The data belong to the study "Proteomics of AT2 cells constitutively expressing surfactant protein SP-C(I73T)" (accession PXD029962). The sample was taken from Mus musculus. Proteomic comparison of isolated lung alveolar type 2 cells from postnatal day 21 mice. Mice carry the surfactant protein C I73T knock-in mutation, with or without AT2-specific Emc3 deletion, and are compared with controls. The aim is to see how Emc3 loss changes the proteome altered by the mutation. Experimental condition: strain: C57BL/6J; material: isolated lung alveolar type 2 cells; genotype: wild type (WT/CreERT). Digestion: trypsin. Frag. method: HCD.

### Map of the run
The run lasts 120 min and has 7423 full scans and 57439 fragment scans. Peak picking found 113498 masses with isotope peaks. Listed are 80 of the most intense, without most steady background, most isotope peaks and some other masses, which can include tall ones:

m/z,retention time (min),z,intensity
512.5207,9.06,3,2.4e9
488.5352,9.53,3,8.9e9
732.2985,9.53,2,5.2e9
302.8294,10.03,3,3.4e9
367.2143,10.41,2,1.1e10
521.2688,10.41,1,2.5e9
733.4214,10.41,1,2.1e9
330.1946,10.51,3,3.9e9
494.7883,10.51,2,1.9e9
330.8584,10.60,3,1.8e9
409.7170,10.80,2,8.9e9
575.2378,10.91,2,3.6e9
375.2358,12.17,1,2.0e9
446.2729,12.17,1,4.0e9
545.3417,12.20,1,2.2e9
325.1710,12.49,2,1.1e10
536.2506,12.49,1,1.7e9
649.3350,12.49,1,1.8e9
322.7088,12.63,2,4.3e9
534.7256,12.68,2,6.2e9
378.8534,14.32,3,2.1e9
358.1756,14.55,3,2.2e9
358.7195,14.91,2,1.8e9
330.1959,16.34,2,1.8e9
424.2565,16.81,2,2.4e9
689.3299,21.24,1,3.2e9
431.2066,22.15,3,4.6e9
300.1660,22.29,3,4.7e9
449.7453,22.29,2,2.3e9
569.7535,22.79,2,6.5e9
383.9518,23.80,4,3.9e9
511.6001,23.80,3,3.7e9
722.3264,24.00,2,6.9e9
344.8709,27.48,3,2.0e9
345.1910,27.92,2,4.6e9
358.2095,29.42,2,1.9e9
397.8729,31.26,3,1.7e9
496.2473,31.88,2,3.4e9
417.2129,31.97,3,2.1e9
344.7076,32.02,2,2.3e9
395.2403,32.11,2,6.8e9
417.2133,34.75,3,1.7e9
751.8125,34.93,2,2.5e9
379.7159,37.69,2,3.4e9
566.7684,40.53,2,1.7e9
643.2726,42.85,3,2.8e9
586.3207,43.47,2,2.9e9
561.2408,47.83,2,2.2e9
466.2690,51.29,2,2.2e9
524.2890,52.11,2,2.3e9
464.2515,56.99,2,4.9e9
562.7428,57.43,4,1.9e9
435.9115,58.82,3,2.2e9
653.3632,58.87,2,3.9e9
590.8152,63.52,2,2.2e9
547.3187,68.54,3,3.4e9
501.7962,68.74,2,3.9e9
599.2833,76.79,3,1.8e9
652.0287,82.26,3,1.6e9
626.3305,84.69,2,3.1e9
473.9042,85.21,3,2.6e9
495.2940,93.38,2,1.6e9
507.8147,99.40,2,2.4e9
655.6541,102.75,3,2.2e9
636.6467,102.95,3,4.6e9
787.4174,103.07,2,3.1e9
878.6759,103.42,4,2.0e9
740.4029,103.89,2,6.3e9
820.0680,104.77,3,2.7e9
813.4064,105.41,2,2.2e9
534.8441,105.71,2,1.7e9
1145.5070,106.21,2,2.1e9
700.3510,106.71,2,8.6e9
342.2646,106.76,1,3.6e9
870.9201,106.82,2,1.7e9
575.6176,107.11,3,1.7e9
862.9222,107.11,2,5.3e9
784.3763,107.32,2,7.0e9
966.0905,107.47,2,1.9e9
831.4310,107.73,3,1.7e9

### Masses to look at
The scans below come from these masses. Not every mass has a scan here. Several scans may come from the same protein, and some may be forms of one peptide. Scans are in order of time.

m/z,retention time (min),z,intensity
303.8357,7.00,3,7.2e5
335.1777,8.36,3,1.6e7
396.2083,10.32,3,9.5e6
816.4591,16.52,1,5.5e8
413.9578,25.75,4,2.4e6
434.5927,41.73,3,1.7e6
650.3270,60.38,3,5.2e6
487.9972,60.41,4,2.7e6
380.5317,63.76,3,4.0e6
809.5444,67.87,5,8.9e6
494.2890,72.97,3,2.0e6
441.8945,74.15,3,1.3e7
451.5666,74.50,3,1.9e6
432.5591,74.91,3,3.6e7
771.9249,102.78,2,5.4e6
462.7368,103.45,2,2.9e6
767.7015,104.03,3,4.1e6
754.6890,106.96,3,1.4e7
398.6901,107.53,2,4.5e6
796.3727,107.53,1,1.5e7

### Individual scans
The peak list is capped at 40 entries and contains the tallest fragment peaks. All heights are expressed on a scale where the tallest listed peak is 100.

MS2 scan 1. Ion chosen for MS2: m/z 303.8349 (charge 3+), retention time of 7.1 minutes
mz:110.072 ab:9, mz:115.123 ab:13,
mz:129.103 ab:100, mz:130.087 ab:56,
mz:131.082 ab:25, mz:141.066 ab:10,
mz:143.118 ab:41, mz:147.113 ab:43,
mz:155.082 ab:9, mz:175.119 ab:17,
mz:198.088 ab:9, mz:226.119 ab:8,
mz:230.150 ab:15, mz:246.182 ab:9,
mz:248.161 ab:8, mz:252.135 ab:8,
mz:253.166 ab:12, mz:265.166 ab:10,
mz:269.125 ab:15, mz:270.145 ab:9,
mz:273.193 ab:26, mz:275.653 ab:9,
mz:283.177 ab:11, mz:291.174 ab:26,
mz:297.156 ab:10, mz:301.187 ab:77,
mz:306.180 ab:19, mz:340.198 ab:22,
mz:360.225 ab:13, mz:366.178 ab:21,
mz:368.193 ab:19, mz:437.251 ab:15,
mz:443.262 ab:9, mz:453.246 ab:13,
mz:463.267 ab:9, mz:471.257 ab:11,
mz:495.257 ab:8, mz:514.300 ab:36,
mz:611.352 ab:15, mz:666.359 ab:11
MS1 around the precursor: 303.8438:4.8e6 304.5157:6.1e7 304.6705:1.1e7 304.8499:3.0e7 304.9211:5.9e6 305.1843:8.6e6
Match: DKHTGPVR
Reliability: low, 40%
Lower-ranked matches: something unlisted, low, 60%
Protein: Protein transport protein Sec31A (Sec31a, Q3UPL0), if the peptide is right
Identified fragments: {"175.12": "y1", "666.36": "y6", "368.19": "b7^2+", "226.12": "b2-H2O", "110.07": "imm. H"}

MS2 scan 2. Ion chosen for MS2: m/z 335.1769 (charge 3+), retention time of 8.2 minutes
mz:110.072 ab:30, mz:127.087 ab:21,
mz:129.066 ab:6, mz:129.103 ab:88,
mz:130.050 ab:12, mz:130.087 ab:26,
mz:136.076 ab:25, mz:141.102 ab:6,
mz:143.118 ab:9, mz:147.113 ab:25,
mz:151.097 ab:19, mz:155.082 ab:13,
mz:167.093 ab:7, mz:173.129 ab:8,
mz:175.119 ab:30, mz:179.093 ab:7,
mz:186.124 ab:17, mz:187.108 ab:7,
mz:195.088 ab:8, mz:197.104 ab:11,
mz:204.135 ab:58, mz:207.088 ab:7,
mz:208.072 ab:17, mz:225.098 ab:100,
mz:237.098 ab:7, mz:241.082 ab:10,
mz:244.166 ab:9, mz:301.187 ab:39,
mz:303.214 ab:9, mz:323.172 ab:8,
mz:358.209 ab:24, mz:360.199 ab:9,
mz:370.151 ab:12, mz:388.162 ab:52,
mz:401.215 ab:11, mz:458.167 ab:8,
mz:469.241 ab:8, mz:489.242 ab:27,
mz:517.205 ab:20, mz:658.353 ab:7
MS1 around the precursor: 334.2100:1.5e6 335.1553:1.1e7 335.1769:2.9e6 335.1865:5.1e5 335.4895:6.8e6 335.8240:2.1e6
Match: EGLSKENAR
Reliability: high, 90%
Protein: NADP-dependent malic enzyme (Me1, P06801)
Identified fragments: {"175.12": "y1", "360.20": "y3", "489.24": "y4"}

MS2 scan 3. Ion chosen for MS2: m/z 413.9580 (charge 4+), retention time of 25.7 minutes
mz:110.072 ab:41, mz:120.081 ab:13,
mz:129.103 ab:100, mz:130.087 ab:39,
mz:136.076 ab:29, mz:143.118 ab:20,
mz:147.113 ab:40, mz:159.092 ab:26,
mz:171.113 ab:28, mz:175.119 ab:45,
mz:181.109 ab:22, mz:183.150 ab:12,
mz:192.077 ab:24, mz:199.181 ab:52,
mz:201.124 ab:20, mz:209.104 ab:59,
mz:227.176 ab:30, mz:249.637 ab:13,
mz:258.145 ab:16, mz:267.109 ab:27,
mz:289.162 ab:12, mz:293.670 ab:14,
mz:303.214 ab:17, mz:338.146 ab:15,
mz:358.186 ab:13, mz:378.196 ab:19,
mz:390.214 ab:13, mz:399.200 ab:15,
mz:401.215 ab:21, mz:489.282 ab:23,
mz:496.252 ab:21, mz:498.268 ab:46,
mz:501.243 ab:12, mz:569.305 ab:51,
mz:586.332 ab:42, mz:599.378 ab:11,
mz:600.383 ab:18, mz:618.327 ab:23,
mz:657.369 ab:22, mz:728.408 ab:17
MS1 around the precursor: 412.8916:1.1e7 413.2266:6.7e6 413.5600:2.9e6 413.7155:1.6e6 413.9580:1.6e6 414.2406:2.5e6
Match: not identified

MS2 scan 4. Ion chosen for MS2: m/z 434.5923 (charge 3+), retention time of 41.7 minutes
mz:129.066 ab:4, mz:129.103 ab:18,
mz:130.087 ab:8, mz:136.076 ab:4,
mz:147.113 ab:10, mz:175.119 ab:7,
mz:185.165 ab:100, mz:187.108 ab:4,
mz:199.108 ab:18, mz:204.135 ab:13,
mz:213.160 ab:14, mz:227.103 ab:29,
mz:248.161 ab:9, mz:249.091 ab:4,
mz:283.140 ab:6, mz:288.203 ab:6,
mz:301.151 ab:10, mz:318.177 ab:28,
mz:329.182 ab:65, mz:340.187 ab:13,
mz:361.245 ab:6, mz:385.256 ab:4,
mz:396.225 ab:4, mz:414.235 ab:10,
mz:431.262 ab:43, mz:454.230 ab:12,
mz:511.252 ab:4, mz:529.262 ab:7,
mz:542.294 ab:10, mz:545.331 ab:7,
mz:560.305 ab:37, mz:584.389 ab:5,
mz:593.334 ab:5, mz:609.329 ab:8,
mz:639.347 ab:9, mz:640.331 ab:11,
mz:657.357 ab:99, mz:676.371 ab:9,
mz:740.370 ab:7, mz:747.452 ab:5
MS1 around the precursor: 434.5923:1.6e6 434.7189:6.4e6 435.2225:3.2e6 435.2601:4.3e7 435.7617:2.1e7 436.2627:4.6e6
Match: IVQDVYAKPLR
Reliability: very high, 99%
Protein: Epithelial cell transforming sequence 2 oncogene-like (Ect2l, A0A140LIP2)
Identified fragments: {"175.12": "y1", "288.20": "y2", "385.26": "y3", "584.39": "y5", "747.45": "y6", "213.16": "b2", "185.17": "a2", "136.08": "imm. Y"}

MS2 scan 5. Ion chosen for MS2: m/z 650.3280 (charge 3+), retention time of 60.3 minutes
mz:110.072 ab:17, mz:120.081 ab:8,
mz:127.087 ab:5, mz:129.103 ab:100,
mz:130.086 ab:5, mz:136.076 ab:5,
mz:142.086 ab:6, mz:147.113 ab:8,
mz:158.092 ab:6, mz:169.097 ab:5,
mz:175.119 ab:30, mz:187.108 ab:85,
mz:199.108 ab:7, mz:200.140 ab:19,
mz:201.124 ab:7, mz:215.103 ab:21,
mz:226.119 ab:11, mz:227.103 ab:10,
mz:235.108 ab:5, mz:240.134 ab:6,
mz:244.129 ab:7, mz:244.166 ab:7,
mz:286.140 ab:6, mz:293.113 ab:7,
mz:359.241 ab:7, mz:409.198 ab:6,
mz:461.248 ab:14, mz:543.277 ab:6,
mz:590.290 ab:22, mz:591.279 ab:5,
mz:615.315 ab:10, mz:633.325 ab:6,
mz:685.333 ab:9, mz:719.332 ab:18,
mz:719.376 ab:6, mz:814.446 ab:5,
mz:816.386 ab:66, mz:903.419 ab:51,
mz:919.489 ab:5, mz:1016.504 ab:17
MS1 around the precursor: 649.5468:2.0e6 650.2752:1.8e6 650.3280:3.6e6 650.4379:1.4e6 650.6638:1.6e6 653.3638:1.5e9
Match: DVAKEFDKLSPEESQAR
Reliability: very high, 99%
Protein: Reticulocalbin-3 (Rcn3, Q8BH97)
Identified fragments: {"175.12": "y1", "461.25": "y4", "590.29": "y5", "719.33": "y6", "816.39": "y7", "903.42": "y8", "1016.50": "y9", "215.10": "b2", "286.14": "b3", "543.28": "b5", "158.09": "y1-NH3", "199.11": "b4-NH3^2+", "187.11": "a2", "200.14": "int AK", "201.12": "int LS", "227.10": "int PE", "244.13": "int DK", "120.08": "imm. F"}

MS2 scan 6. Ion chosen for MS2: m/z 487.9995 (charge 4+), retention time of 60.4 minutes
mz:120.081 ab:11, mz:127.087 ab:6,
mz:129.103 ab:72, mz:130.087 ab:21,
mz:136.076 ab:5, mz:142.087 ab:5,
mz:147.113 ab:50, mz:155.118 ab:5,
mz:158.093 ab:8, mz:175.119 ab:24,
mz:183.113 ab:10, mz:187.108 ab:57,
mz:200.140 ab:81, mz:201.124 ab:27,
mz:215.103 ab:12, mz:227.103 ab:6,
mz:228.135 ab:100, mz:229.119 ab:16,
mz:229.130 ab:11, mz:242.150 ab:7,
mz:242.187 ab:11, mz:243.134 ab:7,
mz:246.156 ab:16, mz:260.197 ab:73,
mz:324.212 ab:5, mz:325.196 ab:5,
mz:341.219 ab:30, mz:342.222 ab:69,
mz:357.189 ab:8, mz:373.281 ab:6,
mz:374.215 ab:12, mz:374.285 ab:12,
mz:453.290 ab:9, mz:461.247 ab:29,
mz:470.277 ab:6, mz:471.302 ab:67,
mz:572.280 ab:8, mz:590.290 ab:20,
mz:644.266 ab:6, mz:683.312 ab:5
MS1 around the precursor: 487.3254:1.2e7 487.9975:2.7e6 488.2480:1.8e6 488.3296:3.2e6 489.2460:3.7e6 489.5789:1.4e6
Same neutral mass as scan 5, at another charge and at about the same time. The peaks in common include that scan's b2, y1, y4 and y5.
Match: DVAKEFDKLSPEESQAR
Reliability: high, 90%
Protein: Reticulocalbin-3 (Rcn3, Q8BH97)
Identified fragments: {"175.12": "y1", "246.16": "y2", "374.22": "y3", "461.25": "y4", "590.29": "y5", "215.10": "b2", "158.09": "y1-NH3", "229.13": "y2-NH3", "357.19": "y3-NH3", "572.28": "y5-H2O", "187.11": "a2", "120.08": "imm. F"}

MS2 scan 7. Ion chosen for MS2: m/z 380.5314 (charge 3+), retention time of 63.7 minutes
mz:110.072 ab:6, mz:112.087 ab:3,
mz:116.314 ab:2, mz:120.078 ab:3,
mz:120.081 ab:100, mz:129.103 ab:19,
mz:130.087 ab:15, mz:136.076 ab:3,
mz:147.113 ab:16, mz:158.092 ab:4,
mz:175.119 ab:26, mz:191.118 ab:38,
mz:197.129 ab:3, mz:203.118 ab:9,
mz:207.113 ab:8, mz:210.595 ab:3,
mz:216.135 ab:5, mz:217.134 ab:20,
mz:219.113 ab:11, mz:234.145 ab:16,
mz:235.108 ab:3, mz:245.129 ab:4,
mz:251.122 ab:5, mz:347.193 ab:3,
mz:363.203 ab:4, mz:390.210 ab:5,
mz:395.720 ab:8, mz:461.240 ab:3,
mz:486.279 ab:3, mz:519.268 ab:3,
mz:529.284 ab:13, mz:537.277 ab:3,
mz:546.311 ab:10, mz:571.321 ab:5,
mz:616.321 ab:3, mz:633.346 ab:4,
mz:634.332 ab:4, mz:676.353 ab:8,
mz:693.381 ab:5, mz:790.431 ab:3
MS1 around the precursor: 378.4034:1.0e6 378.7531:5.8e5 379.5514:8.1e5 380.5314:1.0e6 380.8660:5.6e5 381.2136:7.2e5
Match: AFMPFSAGRR
Reliability: very high, 99%
Protein: Cytochrome P450 2F2 (Cyp2f2, P33267) (or a close relative)
Identified fragments: {"175.12": "y1", "546.31": "y5", "693.38": "y6", "347.19": "y6^2+", "790.43": "y7", "395.72": "y7^2+", "461.24": "y8^2+", "219.11": "b2", "158.09": "y1-NH3", "529.28": "y5-NH3", "676.35": "y6-NH3", "191.12": "a2", "207.11": "int FS-CO", "217.13": "int PF-CO", "235.11": "int FS", "245.13": "int PF", "616.32": "int PFSAGR", "112.09": "imm. R-NH3", "120.08": "imm. F"}

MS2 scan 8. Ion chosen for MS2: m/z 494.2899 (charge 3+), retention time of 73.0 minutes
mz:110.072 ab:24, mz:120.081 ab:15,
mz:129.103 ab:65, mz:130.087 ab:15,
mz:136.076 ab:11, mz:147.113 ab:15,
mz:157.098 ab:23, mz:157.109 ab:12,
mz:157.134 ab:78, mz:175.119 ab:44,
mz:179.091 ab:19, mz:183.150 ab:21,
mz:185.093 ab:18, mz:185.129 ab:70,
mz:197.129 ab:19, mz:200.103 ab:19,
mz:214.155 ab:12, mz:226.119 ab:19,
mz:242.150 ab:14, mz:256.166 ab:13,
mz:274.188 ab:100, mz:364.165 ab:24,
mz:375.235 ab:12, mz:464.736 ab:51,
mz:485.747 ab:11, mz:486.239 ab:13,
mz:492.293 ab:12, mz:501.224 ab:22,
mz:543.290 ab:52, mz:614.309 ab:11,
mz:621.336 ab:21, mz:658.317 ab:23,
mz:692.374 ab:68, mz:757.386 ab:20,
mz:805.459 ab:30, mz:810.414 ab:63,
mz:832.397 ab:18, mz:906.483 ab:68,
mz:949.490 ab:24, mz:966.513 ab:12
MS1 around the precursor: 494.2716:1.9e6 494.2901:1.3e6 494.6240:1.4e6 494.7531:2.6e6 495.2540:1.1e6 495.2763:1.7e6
Match: IALALNKVDGPDVR
Reliability: high, 90%
Protein: a variant or close relative of Protein transport protein Sec31A (Sec31a, Q3UPL0)
Identified fragments: {"175.12": "y1", "274.19": "y2", "543.29": "y5", "658.32": "y6", "757.39": "y7", "185.13": "b2", "157.11": "y1-H2O", "157.13": "a2", "256.17": "int ALA"}
Likely co-fragmented peptide: SPIAEAVFR [z=2] - b2 185.09, y4 492.29, y5 621.34, y6 692.37, y7 805.46

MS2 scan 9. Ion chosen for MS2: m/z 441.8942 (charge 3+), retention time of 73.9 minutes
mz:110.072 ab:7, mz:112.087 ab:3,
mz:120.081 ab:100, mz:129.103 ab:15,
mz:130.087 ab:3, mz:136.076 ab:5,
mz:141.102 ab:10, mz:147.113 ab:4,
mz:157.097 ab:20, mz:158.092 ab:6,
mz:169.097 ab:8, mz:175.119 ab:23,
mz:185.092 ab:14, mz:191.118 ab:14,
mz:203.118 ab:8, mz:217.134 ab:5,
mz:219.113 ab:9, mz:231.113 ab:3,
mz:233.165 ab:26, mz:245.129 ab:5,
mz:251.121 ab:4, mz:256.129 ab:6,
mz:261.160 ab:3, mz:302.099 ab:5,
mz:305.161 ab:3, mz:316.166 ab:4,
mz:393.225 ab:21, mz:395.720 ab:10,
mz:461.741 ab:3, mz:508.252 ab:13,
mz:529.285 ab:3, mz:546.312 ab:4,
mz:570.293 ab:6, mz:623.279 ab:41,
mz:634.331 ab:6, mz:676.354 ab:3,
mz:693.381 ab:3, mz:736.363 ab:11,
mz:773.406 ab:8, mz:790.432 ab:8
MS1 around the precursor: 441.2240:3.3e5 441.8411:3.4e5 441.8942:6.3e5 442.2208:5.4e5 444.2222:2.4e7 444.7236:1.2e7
Compared with scan 7, this peptide measures about 184.09 Da heavier. The peaks in common include scan 7's y1, y5, y6, y7 and y7^2+.
Match: SPAFMPFSAGRR
Reliability: very high, 99%
Protein: Cytochrome P450 2F2 (Cyp2f2, P33267)
Identified fragments: {"175.12": "y1", "546.31": "y5", "693.38": "y6", "790.43": "y7", "395.72": "y7^2+", "570.29": "y10^2+", "185.09": "b2", "256.13": "b3", "158.09": "y1-NH3", "529.29": "y5-NH3", "676.35": "y6-NH3", "773.41": "y7-NH3", "157.10": "a2", "141.10": "int PA-CO", "169.10": "int PA", "191.12": "int AF-CO", "217.13": "int PF-CO", "219.11": "int AF", "245.13": "int PF", "316.17": "int PAF", "112.09": "imm. R-NH3", "120.08": "imm. F"}

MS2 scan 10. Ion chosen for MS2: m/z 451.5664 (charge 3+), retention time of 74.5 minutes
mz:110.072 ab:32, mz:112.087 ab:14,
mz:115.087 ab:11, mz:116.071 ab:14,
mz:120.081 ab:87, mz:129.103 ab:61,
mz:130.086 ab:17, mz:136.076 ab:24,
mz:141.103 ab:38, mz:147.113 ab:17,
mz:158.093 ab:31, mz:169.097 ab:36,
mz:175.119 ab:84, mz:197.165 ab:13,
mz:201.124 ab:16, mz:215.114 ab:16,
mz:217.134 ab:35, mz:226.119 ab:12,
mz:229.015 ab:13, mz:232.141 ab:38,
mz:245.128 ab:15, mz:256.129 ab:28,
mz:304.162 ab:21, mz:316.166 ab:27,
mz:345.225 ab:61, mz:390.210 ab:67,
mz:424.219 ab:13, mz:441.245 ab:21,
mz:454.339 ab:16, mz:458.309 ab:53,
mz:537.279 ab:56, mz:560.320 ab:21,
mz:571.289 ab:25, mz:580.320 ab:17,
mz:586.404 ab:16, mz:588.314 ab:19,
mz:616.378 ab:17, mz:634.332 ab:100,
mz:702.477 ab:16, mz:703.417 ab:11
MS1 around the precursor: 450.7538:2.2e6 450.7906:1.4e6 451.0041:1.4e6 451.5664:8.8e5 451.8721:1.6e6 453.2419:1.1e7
Match: [+57.0215]-KSPAFMPFSAGR
Reliability: low, 60%
Lower-ranked matches: K[+57.0215]SPAFMPFSAGR, very low, 10%; something unlisted, very low, 30%
Protein: Cytochrome P450 2F2 (Cyp2f2, P33267), if the peptide is right
Identified fragments under the best match: {"175.12": "y1", "232.14": "y2", "390.21": "y4", "537.28": "y5", "634.33": "y6", "441.25": "b4", "588.31": "b5", "158.09": "y1-NH3", "215.11": "y2-NH3", "256.13": "b2-NH3", "424.22": "b4-NH3", "571.29": "b5-NH3", "560.32": "a5", "141.10": "int PA-CO", "169.10": "int PA", "217.13": "int PF-CO", "245.13": "int PF", "316.17": "int PAF", "112.09": "imm. R-NH3", "120.08": "imm. F"}

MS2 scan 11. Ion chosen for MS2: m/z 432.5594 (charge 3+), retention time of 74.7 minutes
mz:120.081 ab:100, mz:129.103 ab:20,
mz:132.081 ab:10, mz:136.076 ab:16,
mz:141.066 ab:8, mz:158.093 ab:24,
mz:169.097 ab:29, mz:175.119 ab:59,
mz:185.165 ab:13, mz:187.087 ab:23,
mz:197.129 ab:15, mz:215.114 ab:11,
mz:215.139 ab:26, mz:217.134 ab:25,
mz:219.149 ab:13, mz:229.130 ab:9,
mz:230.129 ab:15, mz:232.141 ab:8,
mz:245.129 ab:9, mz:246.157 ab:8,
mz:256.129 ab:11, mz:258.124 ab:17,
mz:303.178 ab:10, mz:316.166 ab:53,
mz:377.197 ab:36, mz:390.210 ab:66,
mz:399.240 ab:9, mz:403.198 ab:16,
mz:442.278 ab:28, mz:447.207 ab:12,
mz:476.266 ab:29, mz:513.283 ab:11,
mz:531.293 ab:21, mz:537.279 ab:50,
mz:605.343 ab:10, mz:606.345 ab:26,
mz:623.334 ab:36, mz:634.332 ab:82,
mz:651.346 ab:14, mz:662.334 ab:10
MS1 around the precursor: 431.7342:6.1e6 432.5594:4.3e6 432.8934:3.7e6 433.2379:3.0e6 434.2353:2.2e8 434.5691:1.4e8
Match: KSPAFMPFSAGR
Reliability: very high, 99%
Protein: Cytochrome P450 2F2 (Cyp2f2, P33267)
Identified fragments: {"175.12": "y1", "232.14": "y2", "303.18": "y3", "390.21": "y4", "537.28": "y5", "634.33": "y6", "531.29": "b5", "662.33": "b6", "158.09": "y1-NH3", "215.11": "y2-NH3", "513.28": "b5-H2O", "169.10": "int PA", "217.13": "int PF-CO", "245.13": "int PF", "256.13": "int SPA", "316.17": "int PAF", "403.20": "int SPAF", "447.21": "int PAFM", "120.08": "imm. F"}

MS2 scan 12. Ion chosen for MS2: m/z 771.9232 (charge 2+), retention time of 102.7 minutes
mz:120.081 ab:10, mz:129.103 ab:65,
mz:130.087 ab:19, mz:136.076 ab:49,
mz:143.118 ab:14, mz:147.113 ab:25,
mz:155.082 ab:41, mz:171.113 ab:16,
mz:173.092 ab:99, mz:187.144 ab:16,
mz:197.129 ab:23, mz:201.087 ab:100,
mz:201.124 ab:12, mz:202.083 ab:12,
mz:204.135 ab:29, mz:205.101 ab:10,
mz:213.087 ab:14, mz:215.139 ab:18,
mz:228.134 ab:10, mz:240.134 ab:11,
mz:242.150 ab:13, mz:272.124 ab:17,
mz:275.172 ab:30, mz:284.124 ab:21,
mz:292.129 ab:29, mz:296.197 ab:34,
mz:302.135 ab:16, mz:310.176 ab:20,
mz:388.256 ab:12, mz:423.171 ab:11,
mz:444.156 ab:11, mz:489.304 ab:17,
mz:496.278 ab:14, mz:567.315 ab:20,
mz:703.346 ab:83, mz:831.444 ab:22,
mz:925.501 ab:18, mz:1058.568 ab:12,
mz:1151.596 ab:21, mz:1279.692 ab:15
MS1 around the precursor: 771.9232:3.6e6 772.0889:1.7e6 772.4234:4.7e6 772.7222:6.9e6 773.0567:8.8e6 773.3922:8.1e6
Match: VASNLNLKPGEC[+57.0215]LK
Reliability: high, 90%
Protein: Galectin-1 (Lgals1, P16045)
Identified fragments: {"147.11": "y1", "703.35": "y6", "831.44": "y7", "1058.57": "y9", "171.11": "b2", "129.10": "y1-H2O", "130.09": "y1-NH3", "240.13": "b3-H2O", "143.12": "a2"}

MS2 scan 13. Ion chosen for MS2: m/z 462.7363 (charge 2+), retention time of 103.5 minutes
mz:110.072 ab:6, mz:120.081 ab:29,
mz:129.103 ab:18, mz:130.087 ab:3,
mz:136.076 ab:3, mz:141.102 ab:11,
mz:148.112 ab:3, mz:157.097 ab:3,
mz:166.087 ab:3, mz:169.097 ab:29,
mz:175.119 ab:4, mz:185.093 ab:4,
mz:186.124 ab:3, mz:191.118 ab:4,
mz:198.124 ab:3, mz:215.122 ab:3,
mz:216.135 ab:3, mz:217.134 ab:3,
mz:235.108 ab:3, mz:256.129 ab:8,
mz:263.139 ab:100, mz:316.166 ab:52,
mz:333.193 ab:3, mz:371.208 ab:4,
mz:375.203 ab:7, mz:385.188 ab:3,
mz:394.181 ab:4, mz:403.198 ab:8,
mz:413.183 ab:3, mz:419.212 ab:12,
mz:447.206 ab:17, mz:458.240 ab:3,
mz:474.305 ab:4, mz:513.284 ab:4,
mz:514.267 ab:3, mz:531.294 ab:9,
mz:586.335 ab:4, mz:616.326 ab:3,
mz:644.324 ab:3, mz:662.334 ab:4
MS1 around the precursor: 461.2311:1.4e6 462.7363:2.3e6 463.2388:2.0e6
Compared with scan 11, this peptide measures about 371.20 Da lighter. Recurring here: that scan's b5 and b6. Moved by the same mass: that scan's y5 to 166.09 (y1 here), y6 to 263.14 (y2 here).
Match: KSPAFMPF
Reliability: very high, 98%
Protein: Cytochrome P450 2F2 (Cyp2f2, P33267)
Identified fragments: {"166.09": "y1", "263.14": "y2", "394.18": "y3", "216.14": "b2", "531.29": "b5", "662.33": "b6", "198.12": "b2-H2O", "513.28": "b5-H2O", "514.27": "b5-NH3", "644.32": "b6-H2O", "141.10": "int PA-CO", "157.10": "int SP-CO", "169.10": "int PA", "185.09": "int SP", "256.13": "int SPA", "316.17": "int PAF", "403.20": "int SPAF", "447.21": "int PAFM", "120.08": "imm. F"}

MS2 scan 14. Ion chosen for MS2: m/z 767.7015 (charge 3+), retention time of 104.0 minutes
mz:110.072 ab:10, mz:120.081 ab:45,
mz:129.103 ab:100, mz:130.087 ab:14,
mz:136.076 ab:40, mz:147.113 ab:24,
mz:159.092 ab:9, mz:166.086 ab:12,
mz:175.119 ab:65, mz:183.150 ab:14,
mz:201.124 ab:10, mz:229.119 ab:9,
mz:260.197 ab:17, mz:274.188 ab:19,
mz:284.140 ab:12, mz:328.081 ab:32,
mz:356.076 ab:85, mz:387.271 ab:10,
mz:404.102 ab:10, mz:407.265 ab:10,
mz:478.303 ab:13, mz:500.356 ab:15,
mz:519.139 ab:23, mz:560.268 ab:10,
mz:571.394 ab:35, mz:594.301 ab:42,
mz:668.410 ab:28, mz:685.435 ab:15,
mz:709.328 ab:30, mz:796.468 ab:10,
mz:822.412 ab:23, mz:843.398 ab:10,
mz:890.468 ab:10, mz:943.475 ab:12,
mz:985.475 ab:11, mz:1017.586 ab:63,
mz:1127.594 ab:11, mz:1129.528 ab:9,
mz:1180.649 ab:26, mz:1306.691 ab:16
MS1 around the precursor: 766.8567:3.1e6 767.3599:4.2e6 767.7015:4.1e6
Match: SKATGDPWLTDGSYLDGSGFAR
Reliability: high, 90%
Protein: Laminin subunit alpha-5 (Lama5, Q61001)
Identified fragments: {"175.12": "y1", "594.30": "y6", "709.33": "y7", "822.41": "y8", "985.48": "y9", "1129.53": "y11", "560.27": "b6", "843.40": "b8", "120.08": "imm. F", "136.08": "imm. Y", "159.09": "imm. W"}

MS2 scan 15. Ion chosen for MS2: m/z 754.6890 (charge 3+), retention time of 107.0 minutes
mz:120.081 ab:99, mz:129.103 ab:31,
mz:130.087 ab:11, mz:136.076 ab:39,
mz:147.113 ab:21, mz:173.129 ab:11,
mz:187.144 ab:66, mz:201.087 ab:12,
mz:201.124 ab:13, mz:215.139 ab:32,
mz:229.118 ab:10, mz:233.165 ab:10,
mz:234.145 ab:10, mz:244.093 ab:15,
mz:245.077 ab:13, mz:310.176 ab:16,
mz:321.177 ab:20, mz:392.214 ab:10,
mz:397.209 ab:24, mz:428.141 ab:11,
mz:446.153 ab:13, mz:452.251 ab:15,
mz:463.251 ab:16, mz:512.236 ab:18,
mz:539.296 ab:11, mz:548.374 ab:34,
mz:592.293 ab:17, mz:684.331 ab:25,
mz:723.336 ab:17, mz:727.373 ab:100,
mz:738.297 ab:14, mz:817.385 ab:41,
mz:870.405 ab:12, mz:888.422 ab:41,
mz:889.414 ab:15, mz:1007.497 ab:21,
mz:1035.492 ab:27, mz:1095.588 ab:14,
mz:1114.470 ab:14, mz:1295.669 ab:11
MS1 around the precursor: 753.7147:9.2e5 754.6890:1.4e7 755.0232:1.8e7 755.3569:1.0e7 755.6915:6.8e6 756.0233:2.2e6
Match: VRGPEYDAFLDEFMEAASSK
Reliability: very high, 99%
Protein: NADP-dependent malic enzyme (Me1, P06801)
Identified fragments: {"147.11": "y1", "234.15": "y2", "321.18": "y3", "392.21": "y4", "463.25": "y5", "592.29": "y6", "723.34": "y7", "870.41": "y8", "1114.47": "y10", "539.30": "b5", "817.39": "b7", "888.42": "b8", "1035.49": "b9", "129.10": "y1-H2O", "130.09": "y1-NH3", "1007.50": "a9", "201.09": "int EA", "201.12": "int LD-CO", "229.12": "int LD", "245.08": "int DE", "120.08": "imm. F", "136.08": "imm. Y"}

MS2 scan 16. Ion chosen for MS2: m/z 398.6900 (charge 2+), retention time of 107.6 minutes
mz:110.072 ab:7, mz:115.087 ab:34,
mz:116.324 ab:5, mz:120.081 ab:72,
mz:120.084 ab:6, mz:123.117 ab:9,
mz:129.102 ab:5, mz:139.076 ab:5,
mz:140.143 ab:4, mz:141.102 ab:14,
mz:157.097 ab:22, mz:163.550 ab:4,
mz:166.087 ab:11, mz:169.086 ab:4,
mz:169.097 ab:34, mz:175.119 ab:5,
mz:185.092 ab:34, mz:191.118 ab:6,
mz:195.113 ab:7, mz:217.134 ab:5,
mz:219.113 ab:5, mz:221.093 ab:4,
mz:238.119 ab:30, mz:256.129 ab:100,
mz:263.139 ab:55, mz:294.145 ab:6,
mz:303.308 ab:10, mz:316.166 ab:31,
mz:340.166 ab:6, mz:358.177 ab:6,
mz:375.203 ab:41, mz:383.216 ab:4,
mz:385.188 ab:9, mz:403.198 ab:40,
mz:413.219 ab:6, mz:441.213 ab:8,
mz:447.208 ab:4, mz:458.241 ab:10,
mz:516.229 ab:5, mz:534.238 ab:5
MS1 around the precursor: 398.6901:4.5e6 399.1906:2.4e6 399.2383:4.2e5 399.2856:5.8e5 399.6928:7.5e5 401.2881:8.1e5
Relative to scan 13, this peptide measures about 128.09 Da lighter. The peaks in common include scan 13's y1 and y2. Shifted by that mass: that scan's b5 to 403.20 (b4 here), b6 to 534.24 (b5 here).
Match: SPAFMPF
Reliability: high, 95%
Protein: Cytochrome P450 2F2 (Cyp2f2, P33267)
Identified fragments: {"166.09": "y1", "263.14": "y2", "185.09": "b2", "256.13": "b3", "403.20": "b4", "534.24": "b5", "238.12": "b3-H2O", "385.19": "b4-H2O", "516.23": "b5-H2O", "157.10": "a2", "375.20": "a4", "141.10": "int PA-CO", "169.10": "int PA", "191.12": "int AF-CO", "219.11": "int AF", "316.17": "int PAF", "447.21": "int PAFM", "120.08": "imm. F"}

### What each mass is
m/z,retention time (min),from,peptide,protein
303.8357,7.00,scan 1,DKHTGPVR (only a guess),"Sec31a, if the peptide is right"
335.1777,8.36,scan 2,EGLSKENAR,Me1
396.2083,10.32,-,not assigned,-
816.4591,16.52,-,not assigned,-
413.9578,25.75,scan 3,not assigned,-
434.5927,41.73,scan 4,IVQDVYAKPLR,Ect2l
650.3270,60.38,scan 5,DVAKEFDKLSPEESQAR,Rcn3
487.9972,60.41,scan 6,DVAKEFDKLSPEESQAR,Rcn3
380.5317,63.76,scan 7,AFMPFSAGRR,Cyp2f2 (or a close relative)
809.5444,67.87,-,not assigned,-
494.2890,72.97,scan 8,IALALNKVDGPDVR,a variant or close relative of Sec31a
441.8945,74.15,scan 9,SPAFMPFSAGRR,Cyp2f2
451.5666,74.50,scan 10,[+57.0215]-KSPAFMPFSAGR (uncertain),"Cyp2f2, if the peptide is right"
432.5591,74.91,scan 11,KSPAFMPFSAGR,Cyp2f2
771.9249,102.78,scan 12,VASNLNLKPGEC[+57.0215]LK,Lgals1
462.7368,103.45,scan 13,KSPAFMPF,Cyp2f2
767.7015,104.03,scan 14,SKATGDPWLTDGSYLDGSGFAR,Lama5
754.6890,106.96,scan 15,VRGPEYDAFLDEFMEAASSK,Me1
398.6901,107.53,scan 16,SPAFMPF,Cyp2f2
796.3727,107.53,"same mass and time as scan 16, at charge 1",SPAFMPF,Cyp2f2

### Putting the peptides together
- Scans 2 and 15: 2 peptides of NADP-dependent malic enzyme (Me1, P06801). These scans cover residues 216-235 and 320-328 of its 572 residues.
- Scans 7, 9, 11, 13 and 16: 5 peptides of Cytochrome P450 2F2 (Cyp2f2, P33267). These scans cover residues 422-434 of its 491 residues. 1 of the peptides could also come from a close relative. Scan 10 may belong here too.